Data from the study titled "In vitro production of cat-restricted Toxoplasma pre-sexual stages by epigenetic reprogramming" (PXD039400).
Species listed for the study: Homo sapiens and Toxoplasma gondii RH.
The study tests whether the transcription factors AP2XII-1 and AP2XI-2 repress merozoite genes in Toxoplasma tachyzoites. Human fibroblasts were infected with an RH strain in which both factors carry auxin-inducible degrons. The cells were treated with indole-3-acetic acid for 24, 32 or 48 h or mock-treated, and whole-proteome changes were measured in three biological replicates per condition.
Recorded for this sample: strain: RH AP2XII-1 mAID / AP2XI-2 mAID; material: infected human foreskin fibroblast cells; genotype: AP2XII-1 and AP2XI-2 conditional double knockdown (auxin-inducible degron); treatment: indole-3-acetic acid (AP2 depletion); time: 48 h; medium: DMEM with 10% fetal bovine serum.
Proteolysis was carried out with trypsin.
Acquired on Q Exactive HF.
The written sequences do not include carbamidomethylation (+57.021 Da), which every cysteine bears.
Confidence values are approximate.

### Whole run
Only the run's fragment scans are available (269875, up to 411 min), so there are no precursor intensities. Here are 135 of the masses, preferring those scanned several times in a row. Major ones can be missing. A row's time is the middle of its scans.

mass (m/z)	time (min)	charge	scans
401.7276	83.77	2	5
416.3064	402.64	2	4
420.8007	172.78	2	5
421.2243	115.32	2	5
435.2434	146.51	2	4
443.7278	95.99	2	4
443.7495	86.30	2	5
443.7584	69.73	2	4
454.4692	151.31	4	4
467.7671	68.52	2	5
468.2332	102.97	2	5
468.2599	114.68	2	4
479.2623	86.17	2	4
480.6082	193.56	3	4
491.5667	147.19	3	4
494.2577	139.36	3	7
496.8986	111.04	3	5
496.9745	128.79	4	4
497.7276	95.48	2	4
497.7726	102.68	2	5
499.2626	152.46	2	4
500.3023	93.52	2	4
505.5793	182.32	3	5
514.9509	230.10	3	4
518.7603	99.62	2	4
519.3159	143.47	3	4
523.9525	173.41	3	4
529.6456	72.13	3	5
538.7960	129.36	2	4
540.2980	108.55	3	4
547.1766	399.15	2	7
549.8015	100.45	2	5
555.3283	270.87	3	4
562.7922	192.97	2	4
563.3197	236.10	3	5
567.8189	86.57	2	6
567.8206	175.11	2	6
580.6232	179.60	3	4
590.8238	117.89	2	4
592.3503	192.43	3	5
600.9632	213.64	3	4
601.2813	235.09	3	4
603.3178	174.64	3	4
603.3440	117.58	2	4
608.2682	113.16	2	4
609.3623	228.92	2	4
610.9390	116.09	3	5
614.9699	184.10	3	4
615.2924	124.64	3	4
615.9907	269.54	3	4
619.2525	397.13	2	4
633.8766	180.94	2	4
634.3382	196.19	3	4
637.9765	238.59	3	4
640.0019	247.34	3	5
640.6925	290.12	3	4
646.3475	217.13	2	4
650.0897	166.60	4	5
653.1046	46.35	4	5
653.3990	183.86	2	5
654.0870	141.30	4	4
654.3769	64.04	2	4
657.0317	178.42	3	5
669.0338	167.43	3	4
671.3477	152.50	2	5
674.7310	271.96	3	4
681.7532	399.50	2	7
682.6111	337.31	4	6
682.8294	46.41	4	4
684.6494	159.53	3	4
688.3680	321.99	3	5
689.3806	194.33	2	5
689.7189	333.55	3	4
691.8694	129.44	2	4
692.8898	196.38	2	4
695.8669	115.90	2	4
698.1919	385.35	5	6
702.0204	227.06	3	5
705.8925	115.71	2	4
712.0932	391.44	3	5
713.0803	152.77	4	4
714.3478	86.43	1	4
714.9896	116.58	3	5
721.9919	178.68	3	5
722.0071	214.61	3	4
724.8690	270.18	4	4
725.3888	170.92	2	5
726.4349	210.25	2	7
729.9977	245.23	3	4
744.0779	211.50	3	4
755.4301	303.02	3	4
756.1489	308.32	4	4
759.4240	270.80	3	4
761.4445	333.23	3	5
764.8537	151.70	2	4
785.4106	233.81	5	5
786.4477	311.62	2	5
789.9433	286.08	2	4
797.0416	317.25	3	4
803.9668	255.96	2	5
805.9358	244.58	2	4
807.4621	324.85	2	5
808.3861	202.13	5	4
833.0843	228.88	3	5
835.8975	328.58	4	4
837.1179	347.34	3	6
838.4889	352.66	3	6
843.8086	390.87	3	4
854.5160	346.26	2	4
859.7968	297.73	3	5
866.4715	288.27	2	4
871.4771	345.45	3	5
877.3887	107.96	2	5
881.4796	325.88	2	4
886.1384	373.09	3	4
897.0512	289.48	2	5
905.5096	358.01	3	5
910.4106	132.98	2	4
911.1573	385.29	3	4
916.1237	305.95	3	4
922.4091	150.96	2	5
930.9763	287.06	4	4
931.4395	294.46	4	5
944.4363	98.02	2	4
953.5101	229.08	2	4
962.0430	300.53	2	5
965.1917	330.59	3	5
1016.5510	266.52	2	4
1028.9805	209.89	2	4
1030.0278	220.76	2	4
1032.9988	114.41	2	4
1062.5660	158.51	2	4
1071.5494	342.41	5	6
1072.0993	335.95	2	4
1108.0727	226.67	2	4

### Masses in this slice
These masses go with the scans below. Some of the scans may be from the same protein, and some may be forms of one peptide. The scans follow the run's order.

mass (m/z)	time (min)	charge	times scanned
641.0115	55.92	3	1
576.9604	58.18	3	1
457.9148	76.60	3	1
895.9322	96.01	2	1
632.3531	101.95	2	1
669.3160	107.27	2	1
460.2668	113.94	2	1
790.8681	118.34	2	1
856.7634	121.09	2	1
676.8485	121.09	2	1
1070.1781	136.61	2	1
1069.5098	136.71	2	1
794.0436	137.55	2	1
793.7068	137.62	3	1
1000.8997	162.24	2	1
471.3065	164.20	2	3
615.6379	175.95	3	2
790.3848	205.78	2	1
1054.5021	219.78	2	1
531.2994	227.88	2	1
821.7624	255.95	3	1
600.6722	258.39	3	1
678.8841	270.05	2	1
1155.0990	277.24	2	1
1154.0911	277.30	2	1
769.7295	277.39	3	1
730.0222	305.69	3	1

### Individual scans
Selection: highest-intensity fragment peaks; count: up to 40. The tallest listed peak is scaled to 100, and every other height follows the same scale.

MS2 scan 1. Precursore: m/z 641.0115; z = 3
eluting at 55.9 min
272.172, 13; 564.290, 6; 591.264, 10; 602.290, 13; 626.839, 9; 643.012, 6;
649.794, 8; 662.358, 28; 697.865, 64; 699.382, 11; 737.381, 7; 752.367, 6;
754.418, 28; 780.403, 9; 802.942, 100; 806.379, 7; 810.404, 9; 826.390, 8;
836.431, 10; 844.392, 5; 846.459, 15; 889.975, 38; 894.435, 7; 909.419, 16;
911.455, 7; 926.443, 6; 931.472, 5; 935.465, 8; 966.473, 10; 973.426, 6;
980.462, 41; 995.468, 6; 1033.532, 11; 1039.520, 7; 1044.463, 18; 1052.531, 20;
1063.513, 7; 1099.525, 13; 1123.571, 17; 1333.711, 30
Best hit: AASSPLAATTPERPVAEPR (90%)
Fragment ions: 272.172 -> y2 +PR; 626.839 -> y11 2+; 662.358 -> y12 2+ +A; 754.418 -> y14 2+ +LA; 802.942 -> y15 2+ +P; 846.459 -> y16 2+ +S; 889.975 -> y17 2+ +S

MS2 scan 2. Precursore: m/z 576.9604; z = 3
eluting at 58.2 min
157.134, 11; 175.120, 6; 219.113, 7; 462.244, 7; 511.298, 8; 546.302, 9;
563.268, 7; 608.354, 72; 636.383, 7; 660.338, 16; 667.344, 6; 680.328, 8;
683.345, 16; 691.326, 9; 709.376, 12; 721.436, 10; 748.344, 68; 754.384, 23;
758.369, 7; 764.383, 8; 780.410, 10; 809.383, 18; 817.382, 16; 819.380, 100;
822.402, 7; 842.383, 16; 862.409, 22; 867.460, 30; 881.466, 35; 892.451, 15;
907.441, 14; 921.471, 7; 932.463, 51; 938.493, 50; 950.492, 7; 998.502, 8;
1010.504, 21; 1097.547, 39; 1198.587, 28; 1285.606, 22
Best hit: ALGTTSTSECLPNIHK (99%)
Fragment ions: 511.298 -> y4; 608.354 -> y5 +P; 721.436 -> y6 +L; 881.466 -> y7 +C; 1010.504 -> y8 +E; 1097.547 -> y9 +S; 1198.587 -> y10 +T; 1285.606 -> y11 +S; 157.134 -> a2; 462.244 -> internal PNIH

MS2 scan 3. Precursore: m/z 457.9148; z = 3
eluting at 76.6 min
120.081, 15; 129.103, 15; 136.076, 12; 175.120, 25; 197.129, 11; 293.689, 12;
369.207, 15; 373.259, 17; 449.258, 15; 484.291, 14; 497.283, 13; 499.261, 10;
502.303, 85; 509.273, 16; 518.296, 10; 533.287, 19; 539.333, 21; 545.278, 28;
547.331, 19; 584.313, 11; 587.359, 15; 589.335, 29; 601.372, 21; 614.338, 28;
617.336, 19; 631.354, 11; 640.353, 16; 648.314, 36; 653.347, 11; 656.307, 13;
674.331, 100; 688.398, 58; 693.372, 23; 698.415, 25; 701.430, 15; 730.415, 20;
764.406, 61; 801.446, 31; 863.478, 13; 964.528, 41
Best hit: KGPFDEPVEVVR (99%)
Fragment ions: 175.120 -> y1 +R; 373.259 -> y3 +VV; 502.303 -> y4 +E; 601.372 -> y5 +V; 545.278 -> b5; 484.291 -> y4-H2O; 656.307 -> b6-H2O; 120.081 -> imm F

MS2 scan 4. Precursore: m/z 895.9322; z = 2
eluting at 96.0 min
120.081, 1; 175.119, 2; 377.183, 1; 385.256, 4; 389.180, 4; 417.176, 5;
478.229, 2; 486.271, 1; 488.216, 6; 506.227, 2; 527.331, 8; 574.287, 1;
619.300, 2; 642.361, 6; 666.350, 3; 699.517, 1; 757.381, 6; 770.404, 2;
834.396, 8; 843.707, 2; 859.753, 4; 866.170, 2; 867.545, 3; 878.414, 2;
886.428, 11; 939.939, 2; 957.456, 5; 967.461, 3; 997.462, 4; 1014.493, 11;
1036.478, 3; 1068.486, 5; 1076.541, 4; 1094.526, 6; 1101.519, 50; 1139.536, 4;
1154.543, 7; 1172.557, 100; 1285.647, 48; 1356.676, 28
Best hit: ETGFAIASQEDDAAPLR (99%)
Fragment ions: 175.119 -> y1 +R; 385.256 -> y3 +PL; 527.331 -> y5 +AA; 642.361 -> y6 +D; 757.381 -> y7 +D; 886.428 -> y8 +E; 1014.493 -> y9 +Q; 1101.519 -> y10 +S; 1172.557 -> y11 +A; 1285.647 -> y12 +I; 1356.676 -> y13 +A; 506.227 -> b5; 997.462 -> y9-NH3; 1154.543 -> y11-H2O; 417.176 -> b4-H2O; 488.216 -> b5-H2O; 478.229 -> a5; 377.183 -> internal TGFA; 120.081 -> imm F

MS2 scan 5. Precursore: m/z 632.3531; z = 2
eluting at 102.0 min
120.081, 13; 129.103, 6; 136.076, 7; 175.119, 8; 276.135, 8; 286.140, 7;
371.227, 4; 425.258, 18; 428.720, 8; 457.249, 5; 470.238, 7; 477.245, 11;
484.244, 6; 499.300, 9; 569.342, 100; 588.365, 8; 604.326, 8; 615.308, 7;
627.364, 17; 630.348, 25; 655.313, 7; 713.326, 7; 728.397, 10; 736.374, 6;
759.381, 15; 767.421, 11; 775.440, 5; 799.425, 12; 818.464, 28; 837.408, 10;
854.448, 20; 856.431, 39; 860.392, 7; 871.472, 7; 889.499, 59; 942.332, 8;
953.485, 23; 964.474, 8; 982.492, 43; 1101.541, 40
Best hit: AGFVATESIQLK (90%)
Fragment ions: 588.365 -> y5; 818.464 -> y7 +TE; 889.499 -> y8 +A; 276.135 -> b3 +AGF; 129.103 -> y1-H2O; 371.227 -> y3-NH3; 871.472 -> y8-H2O; 120.081 -> imm F

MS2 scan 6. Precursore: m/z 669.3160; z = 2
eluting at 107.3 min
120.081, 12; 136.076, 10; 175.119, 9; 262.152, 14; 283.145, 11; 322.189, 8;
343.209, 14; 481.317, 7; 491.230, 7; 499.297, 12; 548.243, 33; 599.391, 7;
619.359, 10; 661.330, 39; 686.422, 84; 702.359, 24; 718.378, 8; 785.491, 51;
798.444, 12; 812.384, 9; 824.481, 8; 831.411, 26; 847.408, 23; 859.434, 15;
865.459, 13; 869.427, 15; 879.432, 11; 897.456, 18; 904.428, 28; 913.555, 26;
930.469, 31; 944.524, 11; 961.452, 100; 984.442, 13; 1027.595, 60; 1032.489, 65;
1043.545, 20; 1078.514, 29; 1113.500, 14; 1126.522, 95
Best hit: SAFAGGWLGGGDSR (99%)
Fragment ions: 175.119 -> y1 +R; 262.152 -> y2 +S; 548.243 -> y6; 661.330 -> y7 +L; 1032.489 -> y11; 491.230 -> b6; 847.408 -> b9 +WLG; 904.428 -> b10 +G; 961.452 -> b11 +G; 120.081 -> imm F
Probably mixed in: FYNQVSTPLLR (2+), giving 599.391 -> y5; 686.422 -> y6; 785.491 -> y7; 913.555 -> y8; 1027.595 -> y9

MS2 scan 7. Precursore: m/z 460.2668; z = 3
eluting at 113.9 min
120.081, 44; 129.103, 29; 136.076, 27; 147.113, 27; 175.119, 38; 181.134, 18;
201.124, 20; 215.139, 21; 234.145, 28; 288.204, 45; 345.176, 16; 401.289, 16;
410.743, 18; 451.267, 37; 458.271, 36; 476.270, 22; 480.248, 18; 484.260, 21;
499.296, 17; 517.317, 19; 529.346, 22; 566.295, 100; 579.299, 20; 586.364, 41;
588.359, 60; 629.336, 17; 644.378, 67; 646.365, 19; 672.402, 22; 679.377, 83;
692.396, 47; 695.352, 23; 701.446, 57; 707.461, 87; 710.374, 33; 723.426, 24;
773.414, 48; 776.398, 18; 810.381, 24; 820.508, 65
Best hit: unknown

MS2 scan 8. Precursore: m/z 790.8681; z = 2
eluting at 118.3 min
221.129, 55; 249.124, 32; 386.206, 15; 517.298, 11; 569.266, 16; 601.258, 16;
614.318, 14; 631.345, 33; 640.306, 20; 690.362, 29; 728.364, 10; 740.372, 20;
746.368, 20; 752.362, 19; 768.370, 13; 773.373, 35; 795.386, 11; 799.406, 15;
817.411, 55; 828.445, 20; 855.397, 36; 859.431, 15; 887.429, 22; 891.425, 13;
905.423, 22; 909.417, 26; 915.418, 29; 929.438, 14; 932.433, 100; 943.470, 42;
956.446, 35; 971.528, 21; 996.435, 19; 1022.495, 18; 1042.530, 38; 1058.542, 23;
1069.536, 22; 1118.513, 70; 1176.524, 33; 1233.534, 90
Best hit: TFVDWDADNLEQK (99%)
Fragment ions: 517.298 -> y4; 631.345 -> y5 +N; 746.368 -> y6 +D; 817.411 -> y7 +A; 932.433 -> y8 +D; 1118.513 -> y9 +W; 1233.534 -> y10 +D; 249.124 -> b2 +TF; 386.206 -> y3-H2O; 614.318 -> y5-NH3; 728.364 -> y6-H2O; 221.129 -> a2

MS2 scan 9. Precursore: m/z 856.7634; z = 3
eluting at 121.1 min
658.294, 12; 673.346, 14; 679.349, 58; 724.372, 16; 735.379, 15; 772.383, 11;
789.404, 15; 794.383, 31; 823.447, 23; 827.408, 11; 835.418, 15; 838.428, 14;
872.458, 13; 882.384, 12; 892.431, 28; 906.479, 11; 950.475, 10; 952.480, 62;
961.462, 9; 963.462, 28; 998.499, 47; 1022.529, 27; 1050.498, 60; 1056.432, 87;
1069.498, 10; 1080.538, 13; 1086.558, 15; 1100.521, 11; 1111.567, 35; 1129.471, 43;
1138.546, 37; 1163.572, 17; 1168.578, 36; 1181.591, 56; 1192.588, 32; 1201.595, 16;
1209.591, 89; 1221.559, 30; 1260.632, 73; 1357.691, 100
Best hit: QRDPLNVEQEPPISAFNQGPSSR with an M+2 precursor (90%)
Fragment ions: 892.431 -> y8; 963.462 -> y9 +A; 1050.498 -> y10 +S; 1163.572 -> y11 +I; 1260.632 -> y12 +P; 1357.691 -> y13 +P; 679.349 -> y13 2+; 724.372 -> b6; 823.447 -> b7 +V; 952.480 -> b8 +E; 1080.538 -> b9 +Q; 1209.591 -> b10 +E; 1181.591 -> a10

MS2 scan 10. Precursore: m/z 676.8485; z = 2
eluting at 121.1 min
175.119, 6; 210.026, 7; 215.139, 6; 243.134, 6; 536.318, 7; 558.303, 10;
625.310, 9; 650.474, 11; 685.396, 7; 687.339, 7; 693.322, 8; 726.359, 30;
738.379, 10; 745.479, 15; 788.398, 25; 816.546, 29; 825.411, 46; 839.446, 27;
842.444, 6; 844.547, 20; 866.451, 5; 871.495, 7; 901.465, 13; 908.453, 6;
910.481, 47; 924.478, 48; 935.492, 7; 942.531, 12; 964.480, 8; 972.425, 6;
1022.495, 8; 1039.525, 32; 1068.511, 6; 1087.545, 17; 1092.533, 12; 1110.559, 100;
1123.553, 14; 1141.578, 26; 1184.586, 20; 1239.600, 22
Best hit: IEAEALTYTWR (99%)
Fragment ions: 175.119 -> y1 +R; 625.310 -> y4 +YTW; 726.359 -> y5 +T; 839.446 -> y6 +L; 910.481 -> y7 +A; 1039.525 -> y8 +E; 1110.559 -> y9 +A; 1239.600 -> y10 +E; 243.134 -> b2 +IE; 1022.495 -> y8-NH3; 215.139 -> a2
Probably mixed in: LPRPLPAVPGELTEATPNR (3+), giving 558.303 -> y5; 687.339 -> y6; 745.479 -> b7; 844.547 -> b8; 1087.545 -> y10; 1184.586 -> y11

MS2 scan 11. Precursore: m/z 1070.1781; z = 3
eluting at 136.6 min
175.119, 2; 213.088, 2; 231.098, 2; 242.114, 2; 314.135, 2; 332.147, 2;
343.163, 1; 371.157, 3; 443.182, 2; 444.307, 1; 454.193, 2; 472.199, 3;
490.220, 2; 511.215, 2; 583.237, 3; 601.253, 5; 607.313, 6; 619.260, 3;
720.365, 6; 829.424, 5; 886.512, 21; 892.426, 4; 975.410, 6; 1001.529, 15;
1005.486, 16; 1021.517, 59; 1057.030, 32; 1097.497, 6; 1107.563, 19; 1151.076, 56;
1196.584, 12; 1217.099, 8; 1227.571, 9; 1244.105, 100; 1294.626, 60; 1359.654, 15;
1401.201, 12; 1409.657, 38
Best hit: SATETETGESTAPFASQANLPDDEALELRR with an M+2 precursor (90%)
Fragment ions: 175.119 -> y1 +R; 444.307 -> y3 +LR; 886.512 -> y7; 1001.529 -> y8 +D; 607.313 -> y10 2+ +PD; 1021.517 -> y18 2+; 1057.030 -> y19 2+ +A; 1107.563 -> y20 2+ +T; 1151.076 -> y21 2+ +S; 1244.105 -> y23 2+ +GE; 1294.626 -> y24 2+ +T; 1409.657 -> y26 2+ +TE; 490.220 -> b5; 619.260 -> b6 +E; 1196.584 -> y10-NH3; 242.114 -> b3-H2O; 371.157 -> b4-H2O; 472.199 -> b5-H2O; 601.253 -> b6-H2O; 213.088 -> internal PD; 231.098 -> internal TE; 314.135 -> internal TET-H2O; 332.147 -> internal TET

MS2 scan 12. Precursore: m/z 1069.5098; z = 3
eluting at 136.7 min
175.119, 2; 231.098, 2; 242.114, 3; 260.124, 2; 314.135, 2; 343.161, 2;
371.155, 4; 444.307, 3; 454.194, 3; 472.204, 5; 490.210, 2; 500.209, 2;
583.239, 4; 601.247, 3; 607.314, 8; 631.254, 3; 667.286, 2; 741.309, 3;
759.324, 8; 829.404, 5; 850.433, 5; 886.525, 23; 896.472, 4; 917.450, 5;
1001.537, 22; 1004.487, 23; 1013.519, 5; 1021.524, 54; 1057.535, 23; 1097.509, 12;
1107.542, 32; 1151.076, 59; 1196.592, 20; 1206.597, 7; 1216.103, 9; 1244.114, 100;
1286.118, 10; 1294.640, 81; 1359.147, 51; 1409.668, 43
Best hit: SATETETGESTAPFASQANLPDDEALELRR (90%)
Fragment ions: 175.119 -> y1 +R; 444.307 -> y3 +LR; 886.525 -> y7; 1001.537 -> y8 +D; 607.314 -> y10 2+ +PD; 1021.524 -> y18 2+; 1107.542 -> y20 2+ +TA; 1151.076 -> y21 2+ +S; 1244.114 -> y23 2+ +GE; 1294.640 -> y24 2+ +T; 1359.147 -> y25 2+ +E; 1409.668 -> y26 2+ +T; 260.124 -> b3 +SAT; 490.210 -> b5 +ET; 1196.592 -> y10-NH3; 1206.597 -> y22-H2O 2+; 1286.118 -> y24-NH3 2+; 242.114 -> b3-H2O; 371.155 -> b4-H2O; 472.204 -> b5-H2O; 601.247 -> b6-H2O; 759.324 -> b8-H2O; 231.098 -> internal TE

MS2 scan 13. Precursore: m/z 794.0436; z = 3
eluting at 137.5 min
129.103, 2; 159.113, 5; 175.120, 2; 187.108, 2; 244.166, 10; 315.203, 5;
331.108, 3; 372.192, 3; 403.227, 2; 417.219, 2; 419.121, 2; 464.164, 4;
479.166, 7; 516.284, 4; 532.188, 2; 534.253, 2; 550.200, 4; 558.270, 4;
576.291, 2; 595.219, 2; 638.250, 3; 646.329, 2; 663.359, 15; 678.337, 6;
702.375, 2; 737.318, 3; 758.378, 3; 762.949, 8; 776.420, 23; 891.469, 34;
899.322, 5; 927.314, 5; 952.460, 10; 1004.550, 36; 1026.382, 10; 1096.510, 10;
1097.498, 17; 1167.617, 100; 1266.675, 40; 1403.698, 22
Best hit: SVCEEENQHVYLVEFVNQR with an M+1 precursor (95%)
Fragment ions: 175.120 -> y1 +R; 417.219 -> y3 +NQ; 516.284 -> y4 +V; 663.359 -> y5 +F; 891.469 -> y7 +VE; 1004.550 -> y8 +L; 1167.617 -> y9 +Y; 1266.675 -> y10 +V; 702.375 -> y11 2+ +H; 952.460 -> y15 2+; 187.108 -> b2 +SV; 646.329 -> y5-NH3; 159.113 -> a2; 419.121 -> internal CEE

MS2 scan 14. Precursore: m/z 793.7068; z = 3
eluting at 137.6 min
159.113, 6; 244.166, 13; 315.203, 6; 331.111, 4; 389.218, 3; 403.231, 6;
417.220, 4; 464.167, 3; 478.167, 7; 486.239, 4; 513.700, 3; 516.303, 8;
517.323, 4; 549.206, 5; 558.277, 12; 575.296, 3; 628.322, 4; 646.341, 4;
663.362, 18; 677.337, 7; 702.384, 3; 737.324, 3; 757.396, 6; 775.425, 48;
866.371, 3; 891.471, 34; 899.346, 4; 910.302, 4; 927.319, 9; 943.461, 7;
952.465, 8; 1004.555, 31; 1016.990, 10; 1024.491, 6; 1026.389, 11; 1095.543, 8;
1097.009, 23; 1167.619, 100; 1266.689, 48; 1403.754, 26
Best hit: SVCEEENQHVYLVEFVNQR (99%)
Fragment ions: 417.220 -> y3 +NQR; 663.362 -> y5 +FV; 891.471 -> y7 +VE; 1004.555 -> y8 +L; 1167.619 -> y9 +Y; 1266.689 -> y10 +V; 1403.754 -> y11 +H; 702.384 -> y11 2+; 952.465 -> y15 2+; 1016.990 -> y16 2+ +E; 1097.009 -> y17 2+ +C; 646.341 -> y5-NH3; 575.296 -> y9-H2O 2+; 757.396 -> y12-H2O 2+; 943.461 -> y15-H2O 2+; 159.113 -> a2

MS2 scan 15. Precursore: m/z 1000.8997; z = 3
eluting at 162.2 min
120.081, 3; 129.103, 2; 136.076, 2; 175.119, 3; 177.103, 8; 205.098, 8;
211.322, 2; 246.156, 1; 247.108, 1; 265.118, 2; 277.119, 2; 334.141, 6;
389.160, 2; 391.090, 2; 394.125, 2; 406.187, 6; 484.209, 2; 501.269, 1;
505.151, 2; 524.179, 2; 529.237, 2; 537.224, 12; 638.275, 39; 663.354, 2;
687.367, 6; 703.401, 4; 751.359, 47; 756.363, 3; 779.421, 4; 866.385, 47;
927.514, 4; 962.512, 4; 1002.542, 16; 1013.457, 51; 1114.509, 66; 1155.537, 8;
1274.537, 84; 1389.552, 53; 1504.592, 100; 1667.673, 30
Best hit: no confident match
Some peaks fit a peptide that may have been co-isolated: GFEYNDCTFDITMCAR (2+), giving 175.119 -> y1; 205.098 -> b2; 246.156 -> y2; 334.141 -> b3; 406.187 -> y3; 537.224 -> y4; 638.275 -> y5; 751.359 -> y6; 866.385 -> y7; 1013.457 -> y8; 1114.509 -> y9; 1274.537 -> y10; 1389.552 -> y11

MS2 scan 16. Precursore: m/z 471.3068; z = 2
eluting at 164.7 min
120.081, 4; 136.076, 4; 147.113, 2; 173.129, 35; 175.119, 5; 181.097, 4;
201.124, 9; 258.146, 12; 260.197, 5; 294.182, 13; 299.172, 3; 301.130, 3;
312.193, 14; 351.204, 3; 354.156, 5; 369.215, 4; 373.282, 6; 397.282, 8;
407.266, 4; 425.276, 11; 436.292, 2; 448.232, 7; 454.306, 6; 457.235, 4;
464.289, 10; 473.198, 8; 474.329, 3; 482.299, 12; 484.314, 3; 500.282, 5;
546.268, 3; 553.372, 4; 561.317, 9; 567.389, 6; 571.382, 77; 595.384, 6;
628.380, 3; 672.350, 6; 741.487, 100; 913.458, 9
Best hit: SLGLPTLLK (98%)
Fragment ions: 147.113 -> y1 +K; 260.197 -> y2 +L; 373.282 -> y3 +L; 474.329 -> y4 +T; 571.382 -> y5 +P; 741.487 -> y7 +GL; 201.124 -> b2 +SL; 258.146 -> b3 +G; 553.372 -> y5-H2O; 173.129 -> a2; 294.182 -> internal LPT-H2O; 312.193 -> internal LPT; 369.215 -> internal GLPT; 425.276 -> internal LPTL

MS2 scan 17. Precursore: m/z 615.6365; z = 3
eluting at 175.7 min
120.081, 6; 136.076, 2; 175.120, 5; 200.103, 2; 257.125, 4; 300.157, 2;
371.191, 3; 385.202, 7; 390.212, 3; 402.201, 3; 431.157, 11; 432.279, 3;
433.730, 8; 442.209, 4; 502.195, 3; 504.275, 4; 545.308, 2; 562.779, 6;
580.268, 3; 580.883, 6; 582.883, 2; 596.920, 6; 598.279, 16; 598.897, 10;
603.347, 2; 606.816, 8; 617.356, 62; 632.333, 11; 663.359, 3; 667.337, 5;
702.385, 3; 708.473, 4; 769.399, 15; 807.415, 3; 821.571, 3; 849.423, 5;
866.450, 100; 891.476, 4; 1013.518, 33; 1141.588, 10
Best hit: EGFDALAQFPHSLEQR (99%)
Fragment ions: 175.120 -> y1 +R; 545.308 -> y4 +LEQ; 632.333 -> y5 +S; 769.399 -> y6 +H; 385.202 -> y6 2+; 866.450 -> y7 +P; 433.730 -> y7 2+; 1013.518 -> y8 +F; 1141.588 -> y9 +Q; 606.816 -> y10 2+ +A; 663.359 -> y11 2+ +L; 849.423 -> y7-NH3; 562.779 -> y9-NH3 2+; 431.157 -> b4-H2O; 502.195 -> b5-H2O; 598.279 -> b11-H2O 2+; 200.103 -> internal AQ; 300.157 -> internal DAL; 120.081 -> imm F

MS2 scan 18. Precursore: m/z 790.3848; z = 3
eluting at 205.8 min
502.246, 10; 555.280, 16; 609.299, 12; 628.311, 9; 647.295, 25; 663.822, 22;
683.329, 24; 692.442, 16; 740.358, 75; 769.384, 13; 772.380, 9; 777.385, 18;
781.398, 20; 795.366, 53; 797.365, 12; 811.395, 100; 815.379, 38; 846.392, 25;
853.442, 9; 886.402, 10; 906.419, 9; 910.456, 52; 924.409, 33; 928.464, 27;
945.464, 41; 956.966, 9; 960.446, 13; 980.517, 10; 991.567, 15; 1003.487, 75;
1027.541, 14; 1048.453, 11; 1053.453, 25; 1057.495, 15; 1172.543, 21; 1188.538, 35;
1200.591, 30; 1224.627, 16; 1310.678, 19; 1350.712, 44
Best hit: TQTAGVEQELDGLTHNSAAAAER (25%) / something else (75%)
Fragment ions: 906.419 -> y17 2+; 815.379 -> b8; 1172.543 -> b11 +ELD; 797.365 -> b8-H2O
Probably mixed in: FGAFHSPALEDADFDGKPMVLVAGQYSTGK (4+), giving 555.280 -> y5; 647.295 -> b6; 740.358 -> y7; 811.395 -> y8; 910.456 -> y9; 928.464 -> b9; 1350.712 -> y13

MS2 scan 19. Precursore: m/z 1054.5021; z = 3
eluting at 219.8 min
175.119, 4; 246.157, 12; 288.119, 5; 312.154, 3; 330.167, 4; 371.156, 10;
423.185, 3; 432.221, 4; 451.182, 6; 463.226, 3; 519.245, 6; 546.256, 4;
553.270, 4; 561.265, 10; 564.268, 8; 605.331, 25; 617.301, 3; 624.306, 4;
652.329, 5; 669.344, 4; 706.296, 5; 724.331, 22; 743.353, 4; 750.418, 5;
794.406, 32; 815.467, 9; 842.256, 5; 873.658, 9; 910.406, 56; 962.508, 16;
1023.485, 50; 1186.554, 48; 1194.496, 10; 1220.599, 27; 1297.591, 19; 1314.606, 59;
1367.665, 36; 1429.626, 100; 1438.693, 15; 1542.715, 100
Best hit: unassigned
Some peaks fit a peptide that may have been co-isolated: ITDAYLDQYLWYEADAR (2+), giving 175.119 -> y1; 246.157 -> y2; 330.167 -> b3; 432.221 -> y4; 561.265 -> y5; 564.268 -> b5; 724.331 -> y6; 910.406 -> y7; 1023.485 -> y8; 1186.554 -> y9; 1314.606 -> y10; 1542.715 -> y12

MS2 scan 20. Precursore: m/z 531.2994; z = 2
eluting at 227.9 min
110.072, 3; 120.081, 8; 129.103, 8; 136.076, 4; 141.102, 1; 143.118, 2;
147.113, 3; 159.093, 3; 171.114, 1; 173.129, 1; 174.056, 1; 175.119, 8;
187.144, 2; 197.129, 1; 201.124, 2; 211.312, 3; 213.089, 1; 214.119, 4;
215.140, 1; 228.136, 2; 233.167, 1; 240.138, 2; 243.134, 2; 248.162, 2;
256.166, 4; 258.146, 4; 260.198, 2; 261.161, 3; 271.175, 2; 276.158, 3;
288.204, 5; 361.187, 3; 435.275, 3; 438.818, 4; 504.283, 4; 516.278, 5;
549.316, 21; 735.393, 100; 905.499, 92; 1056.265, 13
Best hit: GVGLWNFIR (99%)
Fragment ions: 175.119 -> y1 +R; 288.204 -> y2 +I; 435.275 -> y3 +F; 549.316 -> y4 +N; 735.393 -> y5 +W; 905.499 -> y7 +GL; 214.119 -> b3 +GVG; 271.175 -> y2-NH3; 129.103 -> a2; 143.118 -> internal GL-CO; 171.114 -> internal GL; 233.167 -> internal FI-CO; 261.161 -> internal FI; 120.081 -> imm F; 159.093 -> imm W

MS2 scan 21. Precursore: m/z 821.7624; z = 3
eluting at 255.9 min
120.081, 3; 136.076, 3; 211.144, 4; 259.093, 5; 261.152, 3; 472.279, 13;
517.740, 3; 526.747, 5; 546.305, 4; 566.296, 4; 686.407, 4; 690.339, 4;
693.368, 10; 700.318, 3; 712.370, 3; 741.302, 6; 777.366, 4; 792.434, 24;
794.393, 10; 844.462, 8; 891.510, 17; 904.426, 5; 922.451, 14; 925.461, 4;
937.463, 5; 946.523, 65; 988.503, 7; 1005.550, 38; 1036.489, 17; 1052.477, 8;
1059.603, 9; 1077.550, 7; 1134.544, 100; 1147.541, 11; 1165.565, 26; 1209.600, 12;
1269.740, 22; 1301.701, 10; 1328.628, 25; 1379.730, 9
Best hit: RLFEFVVNPNLPDQLDEVYR (90%)
Fragment ions: 566.296 -> y4; 794.393 -> y6 +LD; 922.451 -> y7 +Q; 1134.544 -> y9 +PD; 546.305 -> b4; 693.368 -> b5 +F; 792.434 -> b6 +V; 891.510 -> b7 +V; 1005.550 -> b8 +N; 777.366 -> y6-NH3; 211.144 -> internal LP; 120.081 -> imm F; 136.076 -> imm Y
Probably mixed in: EEIPLLPYTLPLDK (2+), giving 259.093 -> b2; 472.279 -> y4; 686.407 -> y6; 946.523 -> y8; 1059.603 -> y9; 1269.740 -> y11

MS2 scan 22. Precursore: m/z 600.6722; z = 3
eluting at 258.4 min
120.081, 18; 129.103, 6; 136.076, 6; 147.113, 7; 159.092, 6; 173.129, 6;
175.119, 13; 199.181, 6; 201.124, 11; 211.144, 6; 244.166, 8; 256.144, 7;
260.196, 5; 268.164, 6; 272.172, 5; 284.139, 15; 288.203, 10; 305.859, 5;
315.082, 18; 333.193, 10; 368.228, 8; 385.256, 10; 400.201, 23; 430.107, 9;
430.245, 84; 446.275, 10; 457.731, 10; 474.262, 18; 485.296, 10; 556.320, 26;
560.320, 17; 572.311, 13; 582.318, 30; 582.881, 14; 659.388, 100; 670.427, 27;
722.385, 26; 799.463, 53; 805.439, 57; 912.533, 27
Best hit: SLQPDTFVLEATLPIR (90%)
Fragment ions: 175.119 -> y1 +R; 288.203 -> y2 +I; 385.256 -> y3 +P; 670.427 -> y6 +ATL; 799.463 -> y7 +E; 201.124 -> b2 +SL; 368.228 -> y3-NH3; 173.129 -> a2; 120.081 -> imm F

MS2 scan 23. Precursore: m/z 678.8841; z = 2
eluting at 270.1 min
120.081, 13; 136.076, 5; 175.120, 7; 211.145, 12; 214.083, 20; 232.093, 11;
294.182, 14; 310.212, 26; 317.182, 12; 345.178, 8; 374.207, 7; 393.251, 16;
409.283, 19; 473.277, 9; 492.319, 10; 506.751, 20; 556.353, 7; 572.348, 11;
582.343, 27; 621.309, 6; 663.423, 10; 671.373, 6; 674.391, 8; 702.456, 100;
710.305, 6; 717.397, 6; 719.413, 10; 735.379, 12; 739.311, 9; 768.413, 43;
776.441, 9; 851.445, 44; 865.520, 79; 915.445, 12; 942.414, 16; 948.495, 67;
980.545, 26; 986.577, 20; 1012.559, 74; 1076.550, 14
Best hit: SSGLFYPLVVFK (99%)
Fragment ions: 294.182 -> y2 +FK; 393.251 -> y3 +V; 492.319 -> y4 +V; 702.456 -> y6 +PL; 865.520 -> y7 +Y; 232.093 -> b3 +SSG; 345.178 -> b4 +L; 214.083 -> b3-H2O; 317.182 -> a4; 310.212 -> internal PLV; 374.207 -> internal YPL; 409.283 -> internal PLVV; 473.277 -> internal YPLV; 556.353 -> internal PLVVF; 120.081 -> imm F; 136.076 -> imm Y

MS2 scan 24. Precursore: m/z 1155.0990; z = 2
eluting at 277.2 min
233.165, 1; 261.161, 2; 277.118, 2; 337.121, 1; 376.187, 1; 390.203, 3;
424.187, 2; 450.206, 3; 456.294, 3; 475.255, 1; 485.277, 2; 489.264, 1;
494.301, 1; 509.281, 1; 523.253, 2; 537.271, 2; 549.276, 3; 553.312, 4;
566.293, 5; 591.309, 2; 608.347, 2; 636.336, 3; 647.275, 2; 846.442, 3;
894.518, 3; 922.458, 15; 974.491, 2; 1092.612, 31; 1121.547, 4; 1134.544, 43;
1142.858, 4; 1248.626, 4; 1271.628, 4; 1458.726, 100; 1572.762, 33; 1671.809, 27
Best hit: LFEFVVNPNLPDQLDEVYR with an M+2 precursor (99%)
Fragment ions: 566.293 -> y4; 922.458 -> y7 +QLD; 1134.544 -> y9 +PD; 1458.726 -> y12 +PNL; 1572.762 -> y13 +N; 1671.809 -> y14 +V; 261.161 -> b2 +LF; 390.203 -> b3 +E; 537.271 -> b4 +F; 636.336 -> b5 +V; 549.276 -> y4-NH3; 233.165 -> a2; 608.347 -> a5; 277.118 -> internal FE; 376.187 -> internal EFV; 424.187 -> internal FEF; 475.255 -> internal EFVV; 523.253 -> internal FEFV

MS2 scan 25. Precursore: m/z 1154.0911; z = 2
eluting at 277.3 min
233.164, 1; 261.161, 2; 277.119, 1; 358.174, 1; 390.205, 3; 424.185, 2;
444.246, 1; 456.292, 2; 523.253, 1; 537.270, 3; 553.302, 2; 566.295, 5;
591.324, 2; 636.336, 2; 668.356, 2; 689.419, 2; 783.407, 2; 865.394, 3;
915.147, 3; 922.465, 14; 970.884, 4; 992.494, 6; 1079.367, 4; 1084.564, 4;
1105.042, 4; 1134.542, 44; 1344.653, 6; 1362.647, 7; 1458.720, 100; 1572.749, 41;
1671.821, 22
Relative to scan 21, the neutral mass is about 156.10 Da lighter. Shared peaks include scan 21's y4, y7 and y9. Moved by the same mass: scan 21's b4 to 390.205 (b3 here), b5 to 537.270 (b4 here), b6 to 636.336 (b5 here).
Best hit: LFEFVVNPNLPDQLDEVYR (99%)
Fragment ions: 566.295 -> y4; 922.465 -> y7 +QLD; 1134.542 -> y9 +PD; 1458.720 -> y12 +PNL; 1572.749 -> y13 +N; 1671.821 -> y14 +V; 261.161 -> b2 +LF; 390.205 -> b3 +E; 537.270 -> b4 +F; 636.336 -> b5 +V; 1344.653 -> y11-NH3; 233.164 -> a2; 277.119 -> internal FE; 424.185 -> internal FEF; 523.253 -> internal FEFV

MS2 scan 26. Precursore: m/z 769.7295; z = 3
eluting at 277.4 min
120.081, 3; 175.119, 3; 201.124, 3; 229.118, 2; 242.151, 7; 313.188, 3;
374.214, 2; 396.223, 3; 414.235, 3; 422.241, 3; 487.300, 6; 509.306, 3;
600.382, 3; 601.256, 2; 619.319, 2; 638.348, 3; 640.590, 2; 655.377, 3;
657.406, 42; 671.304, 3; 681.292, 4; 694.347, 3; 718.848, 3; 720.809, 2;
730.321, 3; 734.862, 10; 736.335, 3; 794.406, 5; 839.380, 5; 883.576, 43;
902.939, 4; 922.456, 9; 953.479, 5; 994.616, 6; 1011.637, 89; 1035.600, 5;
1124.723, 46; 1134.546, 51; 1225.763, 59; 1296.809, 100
Compared with scan 21, the neutral mass is about 156.10 Da lighter. Recurring here: that scan's y6, y7 and y9.
Best hit: LFEFVVNPNLPDQLDEVYR (60%) / something else (40%)
Fragment ions: 175.119 -> y1 +R; 794.406 -> y6; 922.456 -> y7 +Q; 1134.546 -> y9 +PD; 120.081 -> imm F

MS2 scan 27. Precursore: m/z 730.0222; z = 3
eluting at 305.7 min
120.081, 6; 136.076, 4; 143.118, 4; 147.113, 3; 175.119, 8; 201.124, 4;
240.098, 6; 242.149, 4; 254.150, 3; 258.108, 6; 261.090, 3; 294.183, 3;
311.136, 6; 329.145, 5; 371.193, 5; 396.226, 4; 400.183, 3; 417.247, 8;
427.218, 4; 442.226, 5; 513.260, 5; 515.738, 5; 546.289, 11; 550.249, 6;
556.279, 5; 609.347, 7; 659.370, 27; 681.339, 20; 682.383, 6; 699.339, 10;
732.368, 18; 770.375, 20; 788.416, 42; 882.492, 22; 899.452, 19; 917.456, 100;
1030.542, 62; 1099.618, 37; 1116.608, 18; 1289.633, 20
Best hit: EQALQEAMEQLEQ(deam)LELER (99%)
Fragment ions: 175.119 -> y1 +R; 417.247 -> y3 +LE; 546.289 -> y4 +E; 659.370 -> y5 +L; 788.416 -> y6 +Q(deam); 917.456 -> y7 +E; 1030.542 -> y8 +L; 258.108 -> b2 +EQ; 329.145 -> b3 +A; 442.226 -> b4 +L; 699.339 -> b6 +QE; 770.375 -> b7 +A; 899.452 -> y7-H2O; 240.098 -> b2-H2O; 311.136 -> b3-H2O; 242.149 -> internal LQ; 261.090 -> internal ME; 371.193 -> internal LQE

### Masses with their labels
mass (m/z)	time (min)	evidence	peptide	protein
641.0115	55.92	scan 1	AASSPLAATTPERPVAEPR	Tyrosine specific protein phosphatases domain-containing protein (A0A7J6KEZ9)
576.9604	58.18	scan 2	ALGTTSTSECLPNIHK	Ribosome assembly factor mrt4 (B6KAM6)
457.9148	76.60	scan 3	KGPFDEPVEVVR	Putative transmembrane protein (B9Q2W0)
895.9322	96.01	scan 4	ETGFAIASQEDDAAPLR	non-specific serine/threonine protein kinase (B9QHU8)
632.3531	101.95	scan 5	AGFVATESIQLK	Ribosome assembly factor mrt4 (B6KAM6)
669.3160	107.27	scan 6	SAFAGGWLGGGDSR	Tyrosine specific protein phosphatases domain-containing protein (A0A7J6KEZ9)
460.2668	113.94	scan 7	unassigned	-
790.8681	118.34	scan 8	TFVDWDADNLEQK	Tyrosine specific protein phosphatases domain-containing protein (A0A7J6KEZ9)
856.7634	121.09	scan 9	QRDPLNVEQEPPISAFNQGPSSR with an M+2 precursor	Tyrosine specific protein phosphatases domain-containing protein (A0A7J6KEZ9)
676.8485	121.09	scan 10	IEAEALTYTWR	non-specific serine/threonine protein kinase (B9QHU8)
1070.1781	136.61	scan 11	SATETETGESTAPFASQANLPDDEALELRR with an M+2 precursor	non-specific serine/threonine protein kinase (B9QHU8)
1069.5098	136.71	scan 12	SATETETGESTAPFASQANLPDDEALELRR	non-specific serine/threonine protein kinase (B9QHU8)
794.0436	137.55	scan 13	SVCEEENQHVYLVEFVNQR with an M+1 precursor	Ribosome assembly factor mrt4 (B6KAM6)
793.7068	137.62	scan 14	SVCEEENQHVYLVEFVNQR	Ribosome assembly factor mrt4 (B6KAM6)
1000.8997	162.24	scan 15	unassigned	-
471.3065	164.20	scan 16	SLGLPTLLK	Ribosome assembly factor mrt4 (B6KAM6)
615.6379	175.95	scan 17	EGFDALAQFPHSLEQR	Ribosome assembly factor mrt4 (B6KAM6)
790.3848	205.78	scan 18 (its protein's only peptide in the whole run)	TQTAGVEQELDGLTHNSAAAAER (only a guess)	Flagellar associated protein (A0A0F7UYP5), if the peptide is right (rests on one peptide)
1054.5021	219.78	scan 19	unassigned	-
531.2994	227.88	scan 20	GVGLWNFIR	Putative transmembrane protein (B9Q2W0)
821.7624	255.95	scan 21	RLFEFVVNPNLPDQLDEVYR	non-specific serine/threonine protein kinase (B9QHU8)
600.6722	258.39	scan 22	SLQPDTFVLEATLPIR	Putative transmembrane protein (B9Q2W0)
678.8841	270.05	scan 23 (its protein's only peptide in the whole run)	SSGLFYPLVVFK	Insulin-degrading enzyme (A0A125YP53) (rests on one peptide)
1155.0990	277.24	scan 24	LFEFVVNPNLPDQLDEVYR with an M+2 precursor	non-specific serine/threonine protein kinase (B9QHU8)
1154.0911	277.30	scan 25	LFEFVVNPNLPDQLDEVYR	non-specific serine/threonine protein kinase (B9QHU8)
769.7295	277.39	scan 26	LFEFVVNPNLPDQLDEVYR (uncertain)	non-specific serine/threonine protein kinase (B9QHU8), if the peptide is right
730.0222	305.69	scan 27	EQALQEAMEQLEQ(deam)LELER	SWAP70

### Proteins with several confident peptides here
- Scans 1, 6, 8 and 9: 4 peptides of Tyrosine specific protein phosphatases domain-containing protein (TGRH88_000270, A0A7J6KEZ9, Toxoplasma gondii). These scans cover residues 12-34, 40-53, 268-280 and 551-569 of its 574 residues.
- Scans 2, 5, 13, 14, 16 and 17: 5 peptides of Ribosome assembly factor mrt4 (BN1205_079040, B6KAM6, Toxoplasma gondii). These scans cover residues 37-55, 82-97, 133-160 and 163-171 of its 228 residues.
- Scans 3, 20 and 22: 3 peptides of Putative transmembrane protein (BN1205_007910, B9Q2W0, Toxoplasma gondii). These scans cover residues 257-268, 274-289 and 401-409 of its 545 residues.
- Scans 4, 10, 11, 12, 21, 24 and 25: 5 peptides of non-specific serine/threonine protein kinase (BN1205_008790, B9QHU8, Toxoplasma gondii). These scans cover residues 321-367, 547-557 and 604-623 of its 1008 residues. Scan 26 may belong here too.